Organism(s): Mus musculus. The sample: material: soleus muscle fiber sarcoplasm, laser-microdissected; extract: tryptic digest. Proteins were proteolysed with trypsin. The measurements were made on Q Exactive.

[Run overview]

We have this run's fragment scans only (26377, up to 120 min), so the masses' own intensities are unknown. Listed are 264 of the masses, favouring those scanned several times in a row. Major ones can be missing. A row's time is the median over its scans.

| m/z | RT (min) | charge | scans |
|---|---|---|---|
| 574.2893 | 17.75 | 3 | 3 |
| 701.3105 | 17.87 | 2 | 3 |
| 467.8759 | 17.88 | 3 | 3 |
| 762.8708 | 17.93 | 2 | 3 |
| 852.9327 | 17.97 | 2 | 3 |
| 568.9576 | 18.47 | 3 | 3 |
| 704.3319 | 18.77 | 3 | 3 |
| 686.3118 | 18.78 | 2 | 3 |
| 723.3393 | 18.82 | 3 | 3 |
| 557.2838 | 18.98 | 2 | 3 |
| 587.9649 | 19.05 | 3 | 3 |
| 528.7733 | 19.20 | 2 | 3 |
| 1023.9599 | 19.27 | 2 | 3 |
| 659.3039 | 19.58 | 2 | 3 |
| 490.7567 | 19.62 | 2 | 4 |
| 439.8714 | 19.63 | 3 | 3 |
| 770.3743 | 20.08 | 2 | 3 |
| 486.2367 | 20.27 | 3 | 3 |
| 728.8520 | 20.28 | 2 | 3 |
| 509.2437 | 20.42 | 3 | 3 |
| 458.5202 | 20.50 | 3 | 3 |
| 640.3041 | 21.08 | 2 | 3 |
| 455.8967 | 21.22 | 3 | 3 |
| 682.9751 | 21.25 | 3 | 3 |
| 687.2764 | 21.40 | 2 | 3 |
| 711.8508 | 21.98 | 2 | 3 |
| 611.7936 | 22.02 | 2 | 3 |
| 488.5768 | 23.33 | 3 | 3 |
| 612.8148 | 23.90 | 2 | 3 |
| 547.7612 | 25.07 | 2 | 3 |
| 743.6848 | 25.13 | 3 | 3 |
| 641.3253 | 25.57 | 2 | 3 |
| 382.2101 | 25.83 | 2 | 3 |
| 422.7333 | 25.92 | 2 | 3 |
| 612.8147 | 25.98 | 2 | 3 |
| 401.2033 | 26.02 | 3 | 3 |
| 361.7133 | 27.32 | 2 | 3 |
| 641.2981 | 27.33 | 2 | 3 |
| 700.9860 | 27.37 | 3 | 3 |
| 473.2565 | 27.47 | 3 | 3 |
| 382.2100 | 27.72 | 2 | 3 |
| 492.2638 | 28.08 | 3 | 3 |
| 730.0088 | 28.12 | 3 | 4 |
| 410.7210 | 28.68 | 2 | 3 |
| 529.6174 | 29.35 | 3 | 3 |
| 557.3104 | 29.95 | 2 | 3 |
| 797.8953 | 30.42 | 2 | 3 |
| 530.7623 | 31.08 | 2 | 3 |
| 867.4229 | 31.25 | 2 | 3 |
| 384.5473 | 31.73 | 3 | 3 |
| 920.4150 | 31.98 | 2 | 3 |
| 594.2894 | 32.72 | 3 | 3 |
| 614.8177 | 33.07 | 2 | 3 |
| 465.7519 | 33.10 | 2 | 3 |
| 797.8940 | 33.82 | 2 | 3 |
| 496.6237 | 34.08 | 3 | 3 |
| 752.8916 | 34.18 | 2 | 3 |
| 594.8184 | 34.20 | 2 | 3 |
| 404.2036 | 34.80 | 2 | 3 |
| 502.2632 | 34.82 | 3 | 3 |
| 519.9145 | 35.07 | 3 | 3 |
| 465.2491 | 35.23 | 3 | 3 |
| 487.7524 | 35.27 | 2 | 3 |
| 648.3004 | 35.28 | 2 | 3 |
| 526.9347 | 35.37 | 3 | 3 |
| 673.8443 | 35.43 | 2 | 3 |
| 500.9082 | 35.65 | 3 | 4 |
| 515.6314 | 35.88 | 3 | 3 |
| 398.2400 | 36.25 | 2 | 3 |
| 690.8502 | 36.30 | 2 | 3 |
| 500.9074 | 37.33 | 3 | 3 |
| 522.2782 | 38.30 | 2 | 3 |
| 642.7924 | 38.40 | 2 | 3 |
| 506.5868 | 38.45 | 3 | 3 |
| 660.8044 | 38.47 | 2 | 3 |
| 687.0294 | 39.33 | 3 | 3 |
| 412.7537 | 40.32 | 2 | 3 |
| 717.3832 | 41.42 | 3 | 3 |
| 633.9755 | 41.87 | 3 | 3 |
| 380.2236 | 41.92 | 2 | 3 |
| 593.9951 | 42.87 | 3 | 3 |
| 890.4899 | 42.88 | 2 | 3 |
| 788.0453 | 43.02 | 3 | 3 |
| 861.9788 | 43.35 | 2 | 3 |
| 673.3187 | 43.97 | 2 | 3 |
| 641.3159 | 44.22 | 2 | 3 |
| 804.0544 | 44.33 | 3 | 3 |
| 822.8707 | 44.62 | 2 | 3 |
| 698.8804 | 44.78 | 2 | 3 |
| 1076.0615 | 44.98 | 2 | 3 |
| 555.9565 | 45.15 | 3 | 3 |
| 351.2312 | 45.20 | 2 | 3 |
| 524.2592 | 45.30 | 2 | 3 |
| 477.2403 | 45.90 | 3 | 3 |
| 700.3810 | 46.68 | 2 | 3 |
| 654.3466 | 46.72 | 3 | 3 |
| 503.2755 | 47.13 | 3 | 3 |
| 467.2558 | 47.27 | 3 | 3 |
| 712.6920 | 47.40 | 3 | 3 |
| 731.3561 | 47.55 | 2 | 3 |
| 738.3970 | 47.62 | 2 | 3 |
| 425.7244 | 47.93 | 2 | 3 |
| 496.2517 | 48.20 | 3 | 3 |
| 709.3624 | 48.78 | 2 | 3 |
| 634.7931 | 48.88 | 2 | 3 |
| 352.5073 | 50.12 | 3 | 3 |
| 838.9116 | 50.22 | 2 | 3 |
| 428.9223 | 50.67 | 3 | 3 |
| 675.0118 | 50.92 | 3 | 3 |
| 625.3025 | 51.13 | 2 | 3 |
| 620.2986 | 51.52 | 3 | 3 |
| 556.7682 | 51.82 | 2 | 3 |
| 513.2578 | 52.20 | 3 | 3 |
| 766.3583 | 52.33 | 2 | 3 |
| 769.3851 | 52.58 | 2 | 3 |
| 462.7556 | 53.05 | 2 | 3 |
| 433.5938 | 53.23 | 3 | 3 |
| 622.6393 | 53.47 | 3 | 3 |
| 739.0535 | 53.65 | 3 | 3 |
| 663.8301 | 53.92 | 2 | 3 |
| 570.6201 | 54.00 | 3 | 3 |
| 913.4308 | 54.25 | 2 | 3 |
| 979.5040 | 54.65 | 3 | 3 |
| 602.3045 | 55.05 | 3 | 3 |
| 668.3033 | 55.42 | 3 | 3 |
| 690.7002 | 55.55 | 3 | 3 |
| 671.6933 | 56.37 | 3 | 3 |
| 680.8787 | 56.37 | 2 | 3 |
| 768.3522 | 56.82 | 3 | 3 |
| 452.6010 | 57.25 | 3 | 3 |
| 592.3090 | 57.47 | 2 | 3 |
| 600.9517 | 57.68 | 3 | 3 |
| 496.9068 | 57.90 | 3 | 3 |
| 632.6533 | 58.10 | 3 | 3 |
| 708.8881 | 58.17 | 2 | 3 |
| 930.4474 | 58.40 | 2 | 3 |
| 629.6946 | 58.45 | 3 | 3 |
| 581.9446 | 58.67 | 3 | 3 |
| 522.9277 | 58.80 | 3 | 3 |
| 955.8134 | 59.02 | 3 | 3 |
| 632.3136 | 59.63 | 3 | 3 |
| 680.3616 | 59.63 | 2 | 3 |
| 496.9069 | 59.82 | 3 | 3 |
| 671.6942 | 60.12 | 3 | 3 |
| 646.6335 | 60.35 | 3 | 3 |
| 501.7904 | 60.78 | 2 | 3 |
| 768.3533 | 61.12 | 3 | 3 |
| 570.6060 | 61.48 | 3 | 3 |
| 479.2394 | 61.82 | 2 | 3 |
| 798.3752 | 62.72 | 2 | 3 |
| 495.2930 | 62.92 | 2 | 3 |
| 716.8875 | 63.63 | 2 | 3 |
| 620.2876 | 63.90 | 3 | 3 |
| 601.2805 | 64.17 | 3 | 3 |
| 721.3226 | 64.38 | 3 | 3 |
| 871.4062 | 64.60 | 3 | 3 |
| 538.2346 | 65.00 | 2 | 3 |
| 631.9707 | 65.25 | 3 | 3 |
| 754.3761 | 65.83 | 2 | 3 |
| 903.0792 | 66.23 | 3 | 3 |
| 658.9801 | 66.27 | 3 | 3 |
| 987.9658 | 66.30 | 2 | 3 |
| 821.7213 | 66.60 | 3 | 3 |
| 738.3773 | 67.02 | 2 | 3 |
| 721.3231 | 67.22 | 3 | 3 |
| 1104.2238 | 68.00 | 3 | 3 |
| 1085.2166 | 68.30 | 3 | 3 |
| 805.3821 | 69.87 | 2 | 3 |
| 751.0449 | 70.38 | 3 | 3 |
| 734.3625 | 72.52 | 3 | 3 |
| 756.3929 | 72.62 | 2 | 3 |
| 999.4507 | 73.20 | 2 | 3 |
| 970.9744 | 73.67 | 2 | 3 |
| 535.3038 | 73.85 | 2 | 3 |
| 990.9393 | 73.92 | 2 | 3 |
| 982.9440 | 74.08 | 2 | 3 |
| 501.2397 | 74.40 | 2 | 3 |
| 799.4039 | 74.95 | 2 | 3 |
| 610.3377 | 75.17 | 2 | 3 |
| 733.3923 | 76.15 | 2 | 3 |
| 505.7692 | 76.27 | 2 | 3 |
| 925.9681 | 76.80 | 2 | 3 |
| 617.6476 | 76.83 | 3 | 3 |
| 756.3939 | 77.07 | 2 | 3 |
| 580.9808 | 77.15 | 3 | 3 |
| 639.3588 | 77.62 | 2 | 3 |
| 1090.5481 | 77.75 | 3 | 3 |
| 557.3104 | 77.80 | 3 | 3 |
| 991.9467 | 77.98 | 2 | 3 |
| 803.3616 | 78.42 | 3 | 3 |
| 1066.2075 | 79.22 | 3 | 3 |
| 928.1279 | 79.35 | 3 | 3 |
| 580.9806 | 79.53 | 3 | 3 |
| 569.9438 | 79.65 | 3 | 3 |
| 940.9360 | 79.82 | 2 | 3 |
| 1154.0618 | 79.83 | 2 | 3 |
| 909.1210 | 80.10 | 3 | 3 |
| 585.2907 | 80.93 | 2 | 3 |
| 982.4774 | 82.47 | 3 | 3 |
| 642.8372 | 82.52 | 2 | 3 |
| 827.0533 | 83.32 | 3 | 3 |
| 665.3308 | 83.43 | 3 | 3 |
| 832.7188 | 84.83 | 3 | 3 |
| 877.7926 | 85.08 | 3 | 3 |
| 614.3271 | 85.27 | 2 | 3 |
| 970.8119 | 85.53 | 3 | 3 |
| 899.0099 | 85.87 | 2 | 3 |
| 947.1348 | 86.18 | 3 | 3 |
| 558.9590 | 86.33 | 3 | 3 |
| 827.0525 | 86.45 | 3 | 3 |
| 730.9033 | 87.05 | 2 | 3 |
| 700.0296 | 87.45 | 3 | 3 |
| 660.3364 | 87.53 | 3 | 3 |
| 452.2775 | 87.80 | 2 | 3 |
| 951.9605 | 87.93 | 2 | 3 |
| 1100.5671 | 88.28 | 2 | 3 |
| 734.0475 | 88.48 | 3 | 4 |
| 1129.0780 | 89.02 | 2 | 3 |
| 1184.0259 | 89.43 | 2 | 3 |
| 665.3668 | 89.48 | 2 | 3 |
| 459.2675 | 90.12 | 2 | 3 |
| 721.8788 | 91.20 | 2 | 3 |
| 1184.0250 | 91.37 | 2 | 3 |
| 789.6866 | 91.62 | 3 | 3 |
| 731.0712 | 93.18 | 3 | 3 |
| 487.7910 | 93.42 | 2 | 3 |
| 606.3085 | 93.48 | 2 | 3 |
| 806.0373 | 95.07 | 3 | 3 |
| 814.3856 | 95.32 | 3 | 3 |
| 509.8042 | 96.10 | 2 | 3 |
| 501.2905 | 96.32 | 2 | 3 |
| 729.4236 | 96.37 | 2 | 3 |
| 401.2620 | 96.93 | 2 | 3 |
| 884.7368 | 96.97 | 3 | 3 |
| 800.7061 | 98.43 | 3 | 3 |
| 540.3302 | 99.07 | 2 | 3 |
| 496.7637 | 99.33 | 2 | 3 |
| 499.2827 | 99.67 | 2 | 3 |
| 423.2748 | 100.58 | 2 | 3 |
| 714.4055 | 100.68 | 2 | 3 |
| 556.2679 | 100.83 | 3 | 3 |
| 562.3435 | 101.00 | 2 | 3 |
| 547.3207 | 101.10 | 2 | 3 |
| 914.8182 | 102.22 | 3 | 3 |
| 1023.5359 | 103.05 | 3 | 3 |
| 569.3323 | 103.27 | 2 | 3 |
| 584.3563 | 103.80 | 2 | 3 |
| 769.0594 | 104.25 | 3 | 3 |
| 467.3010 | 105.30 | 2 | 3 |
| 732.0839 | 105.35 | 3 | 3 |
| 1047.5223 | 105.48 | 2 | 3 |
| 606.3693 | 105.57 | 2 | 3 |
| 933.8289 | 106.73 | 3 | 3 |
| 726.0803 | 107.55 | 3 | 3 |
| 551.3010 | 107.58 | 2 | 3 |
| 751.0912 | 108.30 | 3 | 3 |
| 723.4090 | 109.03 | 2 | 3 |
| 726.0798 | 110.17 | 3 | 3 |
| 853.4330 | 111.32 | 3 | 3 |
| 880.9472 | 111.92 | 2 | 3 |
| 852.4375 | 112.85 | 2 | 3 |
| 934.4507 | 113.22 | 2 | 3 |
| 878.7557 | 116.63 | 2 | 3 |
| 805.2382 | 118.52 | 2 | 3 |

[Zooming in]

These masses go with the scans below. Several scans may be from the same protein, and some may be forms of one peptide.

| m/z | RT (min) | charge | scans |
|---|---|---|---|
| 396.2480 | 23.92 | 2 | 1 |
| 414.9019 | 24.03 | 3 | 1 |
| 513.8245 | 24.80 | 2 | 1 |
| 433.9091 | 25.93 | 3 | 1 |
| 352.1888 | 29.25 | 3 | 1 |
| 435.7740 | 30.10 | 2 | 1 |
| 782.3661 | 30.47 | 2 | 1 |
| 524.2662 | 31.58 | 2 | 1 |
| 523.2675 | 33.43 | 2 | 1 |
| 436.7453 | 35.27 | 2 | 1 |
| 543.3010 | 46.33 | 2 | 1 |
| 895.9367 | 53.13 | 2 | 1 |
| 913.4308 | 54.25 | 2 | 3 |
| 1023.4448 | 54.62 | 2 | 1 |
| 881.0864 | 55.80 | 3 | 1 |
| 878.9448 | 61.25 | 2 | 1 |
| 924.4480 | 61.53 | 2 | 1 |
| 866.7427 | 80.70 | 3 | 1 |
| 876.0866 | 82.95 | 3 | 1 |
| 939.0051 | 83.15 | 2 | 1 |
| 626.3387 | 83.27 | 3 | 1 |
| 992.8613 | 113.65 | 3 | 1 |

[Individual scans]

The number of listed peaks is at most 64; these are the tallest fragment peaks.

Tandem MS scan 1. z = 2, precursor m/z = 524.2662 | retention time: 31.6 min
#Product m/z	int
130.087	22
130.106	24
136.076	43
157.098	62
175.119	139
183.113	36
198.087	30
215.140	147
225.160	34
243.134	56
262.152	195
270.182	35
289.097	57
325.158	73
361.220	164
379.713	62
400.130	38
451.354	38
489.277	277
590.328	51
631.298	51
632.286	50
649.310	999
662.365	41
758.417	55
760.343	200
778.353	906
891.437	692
Fragment ions:
175.119 y(1)+
262.152 y(2)+
361.220 y(3)+
489.277 y(4)+
649.310 y(5)+
325.158 y(5)++
778.353 y(6)+
891.437 y(7)+
157.098 b(2)+
270.182 b(3)+
631.298 y(5)-H2O+
632.286 y(5)-NH3+
760.343 y(6)-H2O+
215.140 int(LE-CO)
243.134 int(LE)
289.097 int(C(+57.02)Q)
Likeliest peptide: GVLEC(+57.02)QVSR
Assignment confidence: 99%
Protein: Obscurin (Obscn, A2AAJ9)

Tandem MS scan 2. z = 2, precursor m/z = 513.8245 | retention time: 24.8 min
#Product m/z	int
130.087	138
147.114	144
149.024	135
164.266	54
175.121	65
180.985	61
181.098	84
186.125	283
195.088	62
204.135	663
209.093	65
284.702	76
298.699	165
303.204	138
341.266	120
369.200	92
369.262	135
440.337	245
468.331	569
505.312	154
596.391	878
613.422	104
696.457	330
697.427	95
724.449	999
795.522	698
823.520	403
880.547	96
Fragment ions:
147.114 y(1)+
204.135 y(2)+
303.204 y(3)+
369.262 b(3)+
468.331 b(4)+
596.391 b(5)+
298.699 b(5)++
724.449 b(6)+
823.520 b(7)+
880.547 b(8)+
130.087 y(1)-NH3+
186.125 y(2)-H2O+
341.266 a(3)+
440.337 a(4)+
696.457 a(6)+
795.522 a(7)+
505.312 p-NH3++
Likeliest peptide: RLVVQQVGK
Assignment confidence: 99%
Protein: Obscurin (Obscn, A2AAJ9)

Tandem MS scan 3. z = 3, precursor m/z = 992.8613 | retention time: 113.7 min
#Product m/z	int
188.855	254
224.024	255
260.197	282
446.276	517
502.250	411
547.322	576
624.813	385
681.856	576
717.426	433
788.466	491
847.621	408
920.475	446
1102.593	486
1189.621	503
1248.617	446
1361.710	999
Fragment ions:
260.197 y(2)+
446.276 y(3)+
547.322 y(4)+
717.426 y(6)+
788.466 y(7)+
1102.593 y(10)+
1189.621 y(11)+
920.475 b(8)+
1248.617 b(11)+
624.813 b(11)++
1361.710 b(12)+
Likeliest peptide: EVLAQLHEEAQLLAELSDQAAAVTWLK
Assignment confidence: 90%
Protein: Obscurin (Obscn, A2AAJ9)

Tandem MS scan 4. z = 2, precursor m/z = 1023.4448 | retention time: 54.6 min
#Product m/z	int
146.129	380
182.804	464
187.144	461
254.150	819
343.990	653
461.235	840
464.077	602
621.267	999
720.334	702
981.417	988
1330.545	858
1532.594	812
Fragment ions:
461.235 y(4)+
621.267 y(5)+
720.334 y(6)+
981.417 y(8)+
1330.545 y(11)+
1532.594 y(13)+
254.150 b(3)-H2O+
Likeliest peptide: GLTIEDSGEYTC(+57.02)VC(+57.02)GQEK
Assignment confidence: 90%
Protein: Obscurin (Obscn, A2AAJ9)

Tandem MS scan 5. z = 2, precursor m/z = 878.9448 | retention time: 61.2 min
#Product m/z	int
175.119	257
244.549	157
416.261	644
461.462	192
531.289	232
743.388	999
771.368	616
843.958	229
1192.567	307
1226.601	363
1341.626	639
Fragment ions:
175.119 y(1)+
416.261 y(3)+
531.289 y(4)+
743.388 y(12)++
771.368 b(6)+
1226.601 b(10)+
1341.626 b(11)+
Likeliest peptide: (+57.02)-VDVERDNLIDDLQR
Assignment confidence: 35%
Other possibilities: none of these, probability 65%
Protein: Desmin (Des, P31001), if the peptide is right

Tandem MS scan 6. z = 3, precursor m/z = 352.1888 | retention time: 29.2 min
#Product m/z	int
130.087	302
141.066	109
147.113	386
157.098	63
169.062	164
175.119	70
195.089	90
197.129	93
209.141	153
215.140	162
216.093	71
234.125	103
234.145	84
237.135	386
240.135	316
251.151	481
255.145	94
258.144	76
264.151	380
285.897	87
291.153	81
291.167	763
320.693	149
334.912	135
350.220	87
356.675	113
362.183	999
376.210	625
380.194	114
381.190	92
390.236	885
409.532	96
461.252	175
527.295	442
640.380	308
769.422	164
Fragment ions:
147.113 y(1)+
234.145 y(2)+
291.167 y(3)+
390.236 y(4)+
527.295 y(5)+
264.151 y(5)++
640.380 y(6)+
320.693 y(6)++
769.422 y(7)+
130.087 y(1)-NH3+
255.145 y(5)-H2O++
376.210 y(7)-H2O++
169.062 b(2)-H2O+
258.144 a(3)+
157.098 int(GV)
209.141 int(HV-CO)
237.135 int(HV)
251.151 int(LH)
350.220 int(LHV)
362.183 int(ELH-H2O)
380.194 int(ELH)
381.190 int(HVGS)
Likeliest peptide: EGVELHVGSK
Assignment confidence: 99%
Protein: Obscurin (Obscn, A2AAJ9)

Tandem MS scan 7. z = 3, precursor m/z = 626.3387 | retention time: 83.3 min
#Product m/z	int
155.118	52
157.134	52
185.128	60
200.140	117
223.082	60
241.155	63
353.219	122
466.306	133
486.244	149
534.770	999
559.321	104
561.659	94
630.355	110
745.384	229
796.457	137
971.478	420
Fragment ions:
559.321 y(5)+
630.355 y(6)+
745.384 y(7)+
971.478 y(9)+
486.244 y(9)++
534.770 y(10)++
466.306 b(5)-H2O+
157.134 int(LA-CO)
185.128 int(LA)
Likeliest peptide: LSVLALPDPPEDAEVVGR
Assignment confidence: 90%
Protein: Obscurin (Obscn, A2AAJ9)

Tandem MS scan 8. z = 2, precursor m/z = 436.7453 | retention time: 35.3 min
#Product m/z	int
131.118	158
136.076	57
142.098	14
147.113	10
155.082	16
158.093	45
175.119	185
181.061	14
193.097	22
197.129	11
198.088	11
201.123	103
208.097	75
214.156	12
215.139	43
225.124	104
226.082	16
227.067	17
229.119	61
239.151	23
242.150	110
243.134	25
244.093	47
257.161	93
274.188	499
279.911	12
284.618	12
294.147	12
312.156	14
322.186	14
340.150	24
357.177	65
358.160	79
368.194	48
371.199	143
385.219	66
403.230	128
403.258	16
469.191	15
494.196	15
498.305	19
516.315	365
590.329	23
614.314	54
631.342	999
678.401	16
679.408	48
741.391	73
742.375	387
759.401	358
Fragment ions:
175.119 y(1)+
274.188 y(2)+
403.230 y(3)+
516.315 y(4)+
631.342 y(5)+
759.401 y(6)+
242.150 b(2)+
357.177 b(3)+
158.093 y(1)-NH3+
257.161 y(2)-NH3+
385.219 y(3)-H2O+
498.305 y(4)-H2O+
614.314 y(5)-NH3+
741.391 y(6)-H2O+
742.375 y(6)-NH3+
371.199 y(6)-H2O++
225.124 b(2)-NH3+
340.150 b(3)-NH3+
214.156 a(2)+
201.123 int(DL-CO)
215.139 int(LE-CO)
229.119 int(DL)
243.134 int(LE)
244.093 int(QD)
358.160 int(DLE)
Likeliest peptide: LQDLEVR
Assignment confidence: 99%
Protein: Obscurin (Obscn, A2AAJ9)

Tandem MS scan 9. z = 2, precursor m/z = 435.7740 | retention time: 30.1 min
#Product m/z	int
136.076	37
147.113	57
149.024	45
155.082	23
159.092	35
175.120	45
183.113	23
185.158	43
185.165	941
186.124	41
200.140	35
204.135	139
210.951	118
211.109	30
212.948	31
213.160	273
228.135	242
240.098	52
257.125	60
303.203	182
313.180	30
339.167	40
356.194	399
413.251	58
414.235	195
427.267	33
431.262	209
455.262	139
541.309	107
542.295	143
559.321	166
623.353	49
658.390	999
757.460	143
Compared with scan 2, the neutral mass is about 156.10 Da lighter. Shared peaks include that scan's y(1)+, y(2)+ and y(3)+. Shifted by that mass: scan 2's b(3)+ to 213.160 (b(2)+ here).
Fragment ions:
147.113 y(1)+
204.135 y(2)+
303.203 y(3)+
431.262 y(4)+
559.321 y(5)+
658.390 y(6)+
757.460 y(7)+
213.160 b(2)+
186.124 y(2)-H2O+
413.251 y(4)-H2O+
414.235 y(4)-NH3+
542.295 y(5)-NH3+
185.165 a(2)+
200.140 int(VQ-CO)
228.135 int(VQ)
257.125 int(QQ)
356.194 int(VQQ)
455.262 int(VVQQ)
Likeliest peptide: LVVQQVGK
Assignment confidence: 99%
Protein: Obscurin (Obscn, A2AAJ9)

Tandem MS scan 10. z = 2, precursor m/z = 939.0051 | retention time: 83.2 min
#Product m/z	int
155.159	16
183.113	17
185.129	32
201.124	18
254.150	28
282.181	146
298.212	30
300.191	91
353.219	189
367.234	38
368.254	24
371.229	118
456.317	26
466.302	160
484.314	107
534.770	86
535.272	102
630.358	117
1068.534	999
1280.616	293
Fragment ions:
630.358 y(6)+
1068.534 y(10)+
534.770 y(10)++
1280.616 y(12)+
201.124 b(2)+
300.191 b(3)+
484.314 b(5)+
183.113 b(2)-H2O+
282.181 b(3)-H2O+
466.302 b(5)-H2O+
456.317 a(5)+
185.129 int(LA)
298.212 int(LAL)
371.229 int(SVLA)
535.272 y(10)++ isotope
Likeliest peptide: LSVLALPDPPEDAEVVGR
Assignment confidence: 90%
Protein: Obscurin (Obscn, A2AAJ9)

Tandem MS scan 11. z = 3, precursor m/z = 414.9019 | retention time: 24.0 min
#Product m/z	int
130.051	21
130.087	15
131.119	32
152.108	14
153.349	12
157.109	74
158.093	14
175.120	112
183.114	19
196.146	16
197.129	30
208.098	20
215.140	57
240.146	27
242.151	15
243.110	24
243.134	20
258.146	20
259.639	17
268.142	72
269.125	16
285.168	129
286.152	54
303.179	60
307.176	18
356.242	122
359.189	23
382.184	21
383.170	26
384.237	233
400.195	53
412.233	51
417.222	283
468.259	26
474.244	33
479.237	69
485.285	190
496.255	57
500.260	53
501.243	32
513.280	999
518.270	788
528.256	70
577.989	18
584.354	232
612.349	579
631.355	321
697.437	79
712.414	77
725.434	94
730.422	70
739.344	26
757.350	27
Fragment ions:
175.120 y(1)+
303.179 y(2)+
417.222 y(3)+
518.270 y(4)+
259.639 y(4)++
631.355 y(5)+
730.422 y(6)+
285.168 b(2)+
384.237 b(3)+
513.280 b(4)+
612.349 b(5)+
725.434 b(6)+
157.109 y(1)-H2O+
158.093 y(1)-NH3+
286.152 y(2)-NH3+
400.195 y(3)-NH3+
500.260 y(4)-H2O+
501.243 y(4)-NH3+
307.176 y(5)-H2O++
712.414 y(6)-H2O+
268.142 b(2)-NH3+
496.255 b(4)-NH3+
356.242 a(3)+
485.285 a(4)+
584.354 a(5)+
697.437 a(6)+
197.129 int(LT-H2O)
215.140 int(LT)
243.110 int(NQ)
Likeliest peptide: RQVEVLTNQR
Assignment confidence: 99%
Protein: Desmin (Des, P31001)

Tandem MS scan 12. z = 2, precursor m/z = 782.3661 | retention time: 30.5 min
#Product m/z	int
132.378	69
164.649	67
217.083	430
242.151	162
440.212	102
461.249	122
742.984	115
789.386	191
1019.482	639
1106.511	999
Fragment ions:
461.249 y(5)+
789.386 y(8)+
1019.482 y(10)+
1106.511 y(11)+
217.083 b(2)+
440.212 b(4)-H2O+
242.151 int(LQ)
Likeliest peptide: TDLQSTEQEAGGTAR
Assignment confidence: 90%
Protein: Obscurin (Obscn, A2AAJ9)

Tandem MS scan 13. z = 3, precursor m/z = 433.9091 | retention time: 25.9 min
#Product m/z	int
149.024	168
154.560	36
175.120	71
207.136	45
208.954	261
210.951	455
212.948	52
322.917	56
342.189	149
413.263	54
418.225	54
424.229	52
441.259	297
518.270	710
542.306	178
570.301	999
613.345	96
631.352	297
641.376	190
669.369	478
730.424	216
Compared with scan 11, this peptide measures about 57.02 Da heavier. The peaks in common include scan 11's y(1)+, y(4)+, y(5)+ and y(6)+. Moved by the same mass: scan 11's b(2)+ to 342.189, b(3)+ to 441.259, b(4)+ to 570.301, b(5)+ to 669.369.
Fragment ions:
175.120 y(1)+
518.270 y(4)+
631.352 y(5)+
730.424 y(6)+
342.189 b(2)+
441.259 b(3)+
570.301 b(4)+
669.369 b(5)+
613.345 y(5)-H2O+
424.229 b(3)-NH3+
413.263 a(3)+
542.306 a(4)+
641.376 a(5)+
Likeliest peptide: (+57.02)-RQVEVLTNQR
Assignment confidence: 75%
Other possibilities: none of these, probability 25%
Protein: Desmin (Des, P31001), if the peptide is right

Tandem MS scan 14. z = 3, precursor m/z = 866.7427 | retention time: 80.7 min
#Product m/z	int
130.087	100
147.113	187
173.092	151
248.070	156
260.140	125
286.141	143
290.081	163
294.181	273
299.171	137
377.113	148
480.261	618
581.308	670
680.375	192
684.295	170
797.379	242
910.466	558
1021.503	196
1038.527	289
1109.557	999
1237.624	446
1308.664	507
Fragment ions:
147.113 y(1)+
294.181 y(2)+
480.261 y(3)+
581.308 y(4)+
680.375 y(5)+
910.466 y(7)+
1038.527 y(8)+
1109.557 y(9)+
1237.624 y(10)+
1308.664 y(11)+
130.087 y(1)-NH3+
1021.503 y(8)-NH3+
684.295 b(8)-H2O+
797.379 b(9)-H2O+
173.092 a(2)+
248.070 int(SC(+57.02))
290.081 int(C(+57.02)E)
299.171 int(VAQ)
377.113 int(SC(+57.02)E)
Likeliest peptide: AEAGNSATLSC(+57.02)EVAQAQTEVTWFK
Assignment confidence: 90%
Protein: Obscurin (Obscn, A2AAJ9)

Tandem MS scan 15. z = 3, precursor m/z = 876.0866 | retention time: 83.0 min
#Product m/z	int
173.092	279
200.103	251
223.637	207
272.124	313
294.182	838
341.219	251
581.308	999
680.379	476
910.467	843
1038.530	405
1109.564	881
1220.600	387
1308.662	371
Fragment ions:
294.182 y(2)+
581.308 y(4)+
680.379 y(5)+
910.467 y(7)+
1038.530 y(8)+
1109.564 y(9)+
1308.662 y(11)+
1220.600 y(10)-NH3+
173.092 a(2)+
200.103 int(AQ)
Likeliest peptide: AEVGNSATLSC(+57.02)EVAQAQTEVTWFK
Assignment confidence: 90%
Protein: Obscurin (Obscn, A2AAJ9)

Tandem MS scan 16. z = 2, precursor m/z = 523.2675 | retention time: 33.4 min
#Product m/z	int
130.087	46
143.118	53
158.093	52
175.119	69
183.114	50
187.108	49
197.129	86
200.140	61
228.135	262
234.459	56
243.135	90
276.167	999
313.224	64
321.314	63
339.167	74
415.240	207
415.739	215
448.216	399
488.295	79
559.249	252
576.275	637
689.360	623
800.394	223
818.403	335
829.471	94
Fragment ions:
175.119 y(1)+
276.167 y(2)+
448.216 y(4)+
576.275 y(5)+
689.360 y(6)+
818.403 y(7)+
228.135 b(3)+
158.093 y(1)-NH3+
559.249 y(5)-NH3+
800.394 y(7)-H2O+
339.167 b(4)-H2O+
200.140 a(3)+
243.135 int(LE)
Likeliest peptide: GGLELQGDTR
Assignment confidence: 99%
Protein: Obscurin (Obscn, A2AAJ9)

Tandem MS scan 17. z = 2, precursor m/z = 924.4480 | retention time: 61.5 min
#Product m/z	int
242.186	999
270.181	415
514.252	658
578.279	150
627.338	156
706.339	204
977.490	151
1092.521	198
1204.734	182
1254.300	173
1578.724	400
Fragment ions:
578.279 y(6)+
706.339 y(7)+
977.490 y(10)+
1092.521 y(11)+
1578.724 y(15)+
270.181 b(2)+
514.252 b(4)+
627.338 b(5)+
242.186 a(2)+
Likeliest peptide: (+57.02)-VIEDLEDTAVQEGSSAK
Assignment confidence: 35%
Other possibilities: none of these, probability 65%
Protein: Obscurin (Obscn, A2AAJ9), if the peptide is right

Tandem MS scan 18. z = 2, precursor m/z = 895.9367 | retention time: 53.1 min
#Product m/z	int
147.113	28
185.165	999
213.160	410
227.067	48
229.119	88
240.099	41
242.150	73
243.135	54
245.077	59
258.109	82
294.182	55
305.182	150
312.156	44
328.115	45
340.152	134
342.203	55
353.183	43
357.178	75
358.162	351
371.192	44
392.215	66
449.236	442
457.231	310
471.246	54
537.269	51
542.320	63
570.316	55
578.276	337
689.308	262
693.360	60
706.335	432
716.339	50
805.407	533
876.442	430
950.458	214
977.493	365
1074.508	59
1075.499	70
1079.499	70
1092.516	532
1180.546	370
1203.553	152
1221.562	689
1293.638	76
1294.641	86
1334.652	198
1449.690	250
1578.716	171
Fragment ions:
147.113 y(1)+
305.182 y(3)+
392.215 y(4)+
449.236 y(5)+
578.276 y(6)+
706.335 y(7)+
805.407 y(8)+
876.442 y(9)+
977.493 y(10)+
1092.516 y(11)+
1221.562 y(12)+
1334.652 y(13)+
1578.716 y(15)+
213.160 b(2)+
342.203 b(3)+
457.231 b(4)+
570.316 b(5)+
689.308 y(7)-NH3+
1074.508 y(11)-H2O+
1075.499 y(11)-NH3+
1203.553 y(12)-H2O+
716.339 y(14)-H2O++
185.165 a(2)+
542.320 a(5)+
227.067 int(ED-H2O)
229.119 int(DL)
240.099 int(QE-H2O)
243.135 int(IE)
245.077 int(ED)
258.109 int(QE)
340.152 int(IED-H2O)
357.178 int(VQE)
358.162 int(IED)
471.246 int(IEDL)
Likeliest peptide: VIEDLEDTAVQEGSSAK
Assignment confidence: 99%
Protein: Obscurin (Obscn, A2AAJ9)

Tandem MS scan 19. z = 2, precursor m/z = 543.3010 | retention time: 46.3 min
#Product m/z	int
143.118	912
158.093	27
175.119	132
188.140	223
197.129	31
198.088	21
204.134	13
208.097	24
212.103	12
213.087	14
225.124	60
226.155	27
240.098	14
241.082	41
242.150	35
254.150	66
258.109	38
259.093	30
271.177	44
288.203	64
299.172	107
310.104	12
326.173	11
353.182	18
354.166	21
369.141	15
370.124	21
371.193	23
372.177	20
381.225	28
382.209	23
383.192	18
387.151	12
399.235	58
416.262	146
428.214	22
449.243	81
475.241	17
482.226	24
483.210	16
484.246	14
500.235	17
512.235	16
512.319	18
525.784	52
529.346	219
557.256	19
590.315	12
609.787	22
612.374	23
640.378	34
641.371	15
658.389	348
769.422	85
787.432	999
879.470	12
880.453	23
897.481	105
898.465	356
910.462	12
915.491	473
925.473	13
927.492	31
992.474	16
Fragment ions:
175.119 y(1)+
288.203 y(2)+
416.262 y(3)+
529.346 y(4)+
658.389 y(5)+
787.432 y(6)+
915.491 y(7)+
299.172 b(2)+
428.214 b(3)+
557.256 b(4)+
158.093 y(1)-NH3+
399.235 y(3)-NH3+
512.319 y(4)-NH3+
640.378 y(5)-H2O+
769.422 y(6)-H2O+
897.481 y(7)-H2O+
898.465 y(7)-NH3+
449.243 y(7)-H2O++
143.118 a(1)+
271.177 a(2)+
240.098 int(QE-H2O)
241.082 int(EE-H2O)
242.150 int(IQ)
258.109 int(QE)
259.093 int(EE)
353.182 int(EIQ-H2O)
354.166 int(EEI-H2O)
369.141 int(QEE-H2O)
371.193 int(EIQ)
372.177 int(EEI)
387.151 int(QEE)
500.235 int(QEEI)
Likeliest peptide: (+57.02)-LQEEIQLR
Assignment confidence: 90%
Protein: Desmin (Des, P31001)

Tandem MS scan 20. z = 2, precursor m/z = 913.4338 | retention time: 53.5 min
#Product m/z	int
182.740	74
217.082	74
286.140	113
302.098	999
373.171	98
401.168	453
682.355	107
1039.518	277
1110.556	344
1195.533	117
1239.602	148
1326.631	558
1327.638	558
Fragment ions:
682.355 y(5)+
1039.518 y(8)+
1110.556 y(9)+
1239.602 y(10)+
1326.631 y(11)+
302.098 b(3)+
401.168 b(4)+
373.171 a(4)+
217.082 int(SE)
286.140 int(GEV)
1327.638 y(11)+ isotope
Likeliest peptide: DGEVVSEATQQQH(+57.02)EVL
Assignment confidence: 30%
Other possibilities: DGEVVSEATQQQHE(+57.02)VL, probability 5%; none of these, probability 65%
Positional isomers that this scan does not fully resolve.
Protein: Desmin (Des, P31001), if the peptide is right

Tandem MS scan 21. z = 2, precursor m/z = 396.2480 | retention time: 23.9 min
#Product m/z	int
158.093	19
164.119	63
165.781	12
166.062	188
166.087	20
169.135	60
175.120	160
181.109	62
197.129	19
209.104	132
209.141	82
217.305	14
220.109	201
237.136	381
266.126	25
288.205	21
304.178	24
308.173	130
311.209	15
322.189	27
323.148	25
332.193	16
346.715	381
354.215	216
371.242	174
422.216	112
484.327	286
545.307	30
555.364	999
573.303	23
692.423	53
Fragment ions:
175.120 y(1)+
371.242 y(3)+
484.327 y(4)+
555.364 y(5)+
692.423 y(6)+
346.715 y(6)++
237.136 b(2)+
308.173 b(3)+
158.093 y(1)-NH3+
354.215 y(3)-NH3+
209.141 a(2)+
169.135 int(PV-CO)
181.109 int(HA-CO)
197.129 int(PV)
209.104 int(HA)
322.189 int(HAL)
Likeliest peptide: VHALPVR
Assignment confidence: 99%
Protein: Obscurin (Obscn, A2AAJ9)

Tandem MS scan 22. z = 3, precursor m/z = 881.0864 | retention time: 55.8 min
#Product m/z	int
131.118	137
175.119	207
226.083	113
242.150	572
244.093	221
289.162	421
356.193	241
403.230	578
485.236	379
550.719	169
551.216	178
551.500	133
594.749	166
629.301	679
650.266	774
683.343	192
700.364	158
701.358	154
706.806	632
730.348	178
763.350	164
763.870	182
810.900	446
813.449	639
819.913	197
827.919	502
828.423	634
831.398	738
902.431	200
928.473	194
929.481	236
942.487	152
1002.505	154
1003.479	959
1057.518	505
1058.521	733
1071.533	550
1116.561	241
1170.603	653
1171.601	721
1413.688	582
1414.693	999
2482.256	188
Fragment ions:
175.119 y(1)+
289.162 y(3)+
629.301 y(6)+
730.348 y(7)+
831.398 y(8)+
902.431 y(9)+
1003.479 y(10)+
1116.561 y(11)+
550.719 b(9)++
650.266 b(11)++
706.806 b(12)++
763.350 b(13)++
551.216 b(9)++ isotope
Likeliest peptide: C(+57.02)QLSHEGC(+57.02)QAQLLITATTPQDGGR
Assignment confidence: 90%
Protein: Obscurin (Obscn, A2AAJ9)

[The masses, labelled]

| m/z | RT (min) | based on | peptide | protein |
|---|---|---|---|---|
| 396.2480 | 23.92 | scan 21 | VHALPVR | Obscn |
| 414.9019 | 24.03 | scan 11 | RQVEVLTNQR | Des |
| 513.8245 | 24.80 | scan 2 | RLVVQQVGK | Obscn |
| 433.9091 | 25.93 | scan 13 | (+57.02)-RQVEVLTNQR (uncertain) | Des, if the peptide is right |
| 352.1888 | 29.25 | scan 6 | EGVELHVGSK | Obscn |
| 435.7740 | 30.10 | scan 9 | LVVQQVGK | Obscn |
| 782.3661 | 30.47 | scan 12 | TDLQSTEQEAGGTAR | Obscn |
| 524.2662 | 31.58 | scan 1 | GVLEC(+57.02)QVSR | Obscn |
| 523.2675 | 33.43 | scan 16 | GGLELQGDTR | Obscn |
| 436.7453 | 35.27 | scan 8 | LQDLEVR | Obscn |
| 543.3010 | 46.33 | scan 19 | (+57.02)-LQEEIQLR | Des |
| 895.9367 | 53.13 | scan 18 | VIEDLEDTAVQEGSSAK | Obscn |
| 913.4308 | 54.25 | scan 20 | DGEVVSEATQQQH(+57.02)EVL (only a guess) | Des, if the peptide is right |
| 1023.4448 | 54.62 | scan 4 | GLTIEDSGEYTC(+57.02)VC(+57.02)GQEK | Obscn |
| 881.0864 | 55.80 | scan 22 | C(+57.02)QLSHEGC(+57.02)QAQLLITATTPQDGGR | Obscn |
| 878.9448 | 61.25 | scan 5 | (+57.02)-VDVERDNLIDDLQR (only a guess) | Des, if the peptide is right |
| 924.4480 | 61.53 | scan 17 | (+57.02)-VIEDLEDTAVQEGSSAK (only a guess) | Obscn, if the peptide is right |
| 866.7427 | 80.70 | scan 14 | AEAGNSATLSC(+57.02)EVAQAQTEVTWFK | Obscn |
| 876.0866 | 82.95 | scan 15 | AEVGNSATLSC(+57.02)EVAQAQTEVTWFK | Obscn |
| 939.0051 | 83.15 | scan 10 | LSVLALPDPPEDAEVVGR | Obscn |
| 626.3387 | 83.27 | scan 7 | LSVLALPDPPEDAEVVGR | Obscn |
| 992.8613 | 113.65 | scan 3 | EVLAQLHEEAQLLAELSDQAAAVTWLK | Obscn |

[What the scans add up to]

- Scans 1, 2, 3, 4, 6, 7, 8, 9, 10, 12, 14, 15, 16, 18, 21 and 22: 15 peptides of Obscurin (Obscn, A2AAJ9). These scans cover residues 337-343, 713-739, 1151-1174, 1243-1266, 2023-2031, 2739-2747, 3439-3455, 3573-3596, 3612-3618, 4102-4119, 4870-4879, 5017-5031, 5050-5059 and 5463-5480 of its 8886 residues. Scan 17 may belong here too.
- Scans 11 and 19: 2 peptides of Desmin (Des, P31001). These scans cover residues 163-172 and 193-200 of its 469 residues. Scans 5, 13 and 20 may belong here too.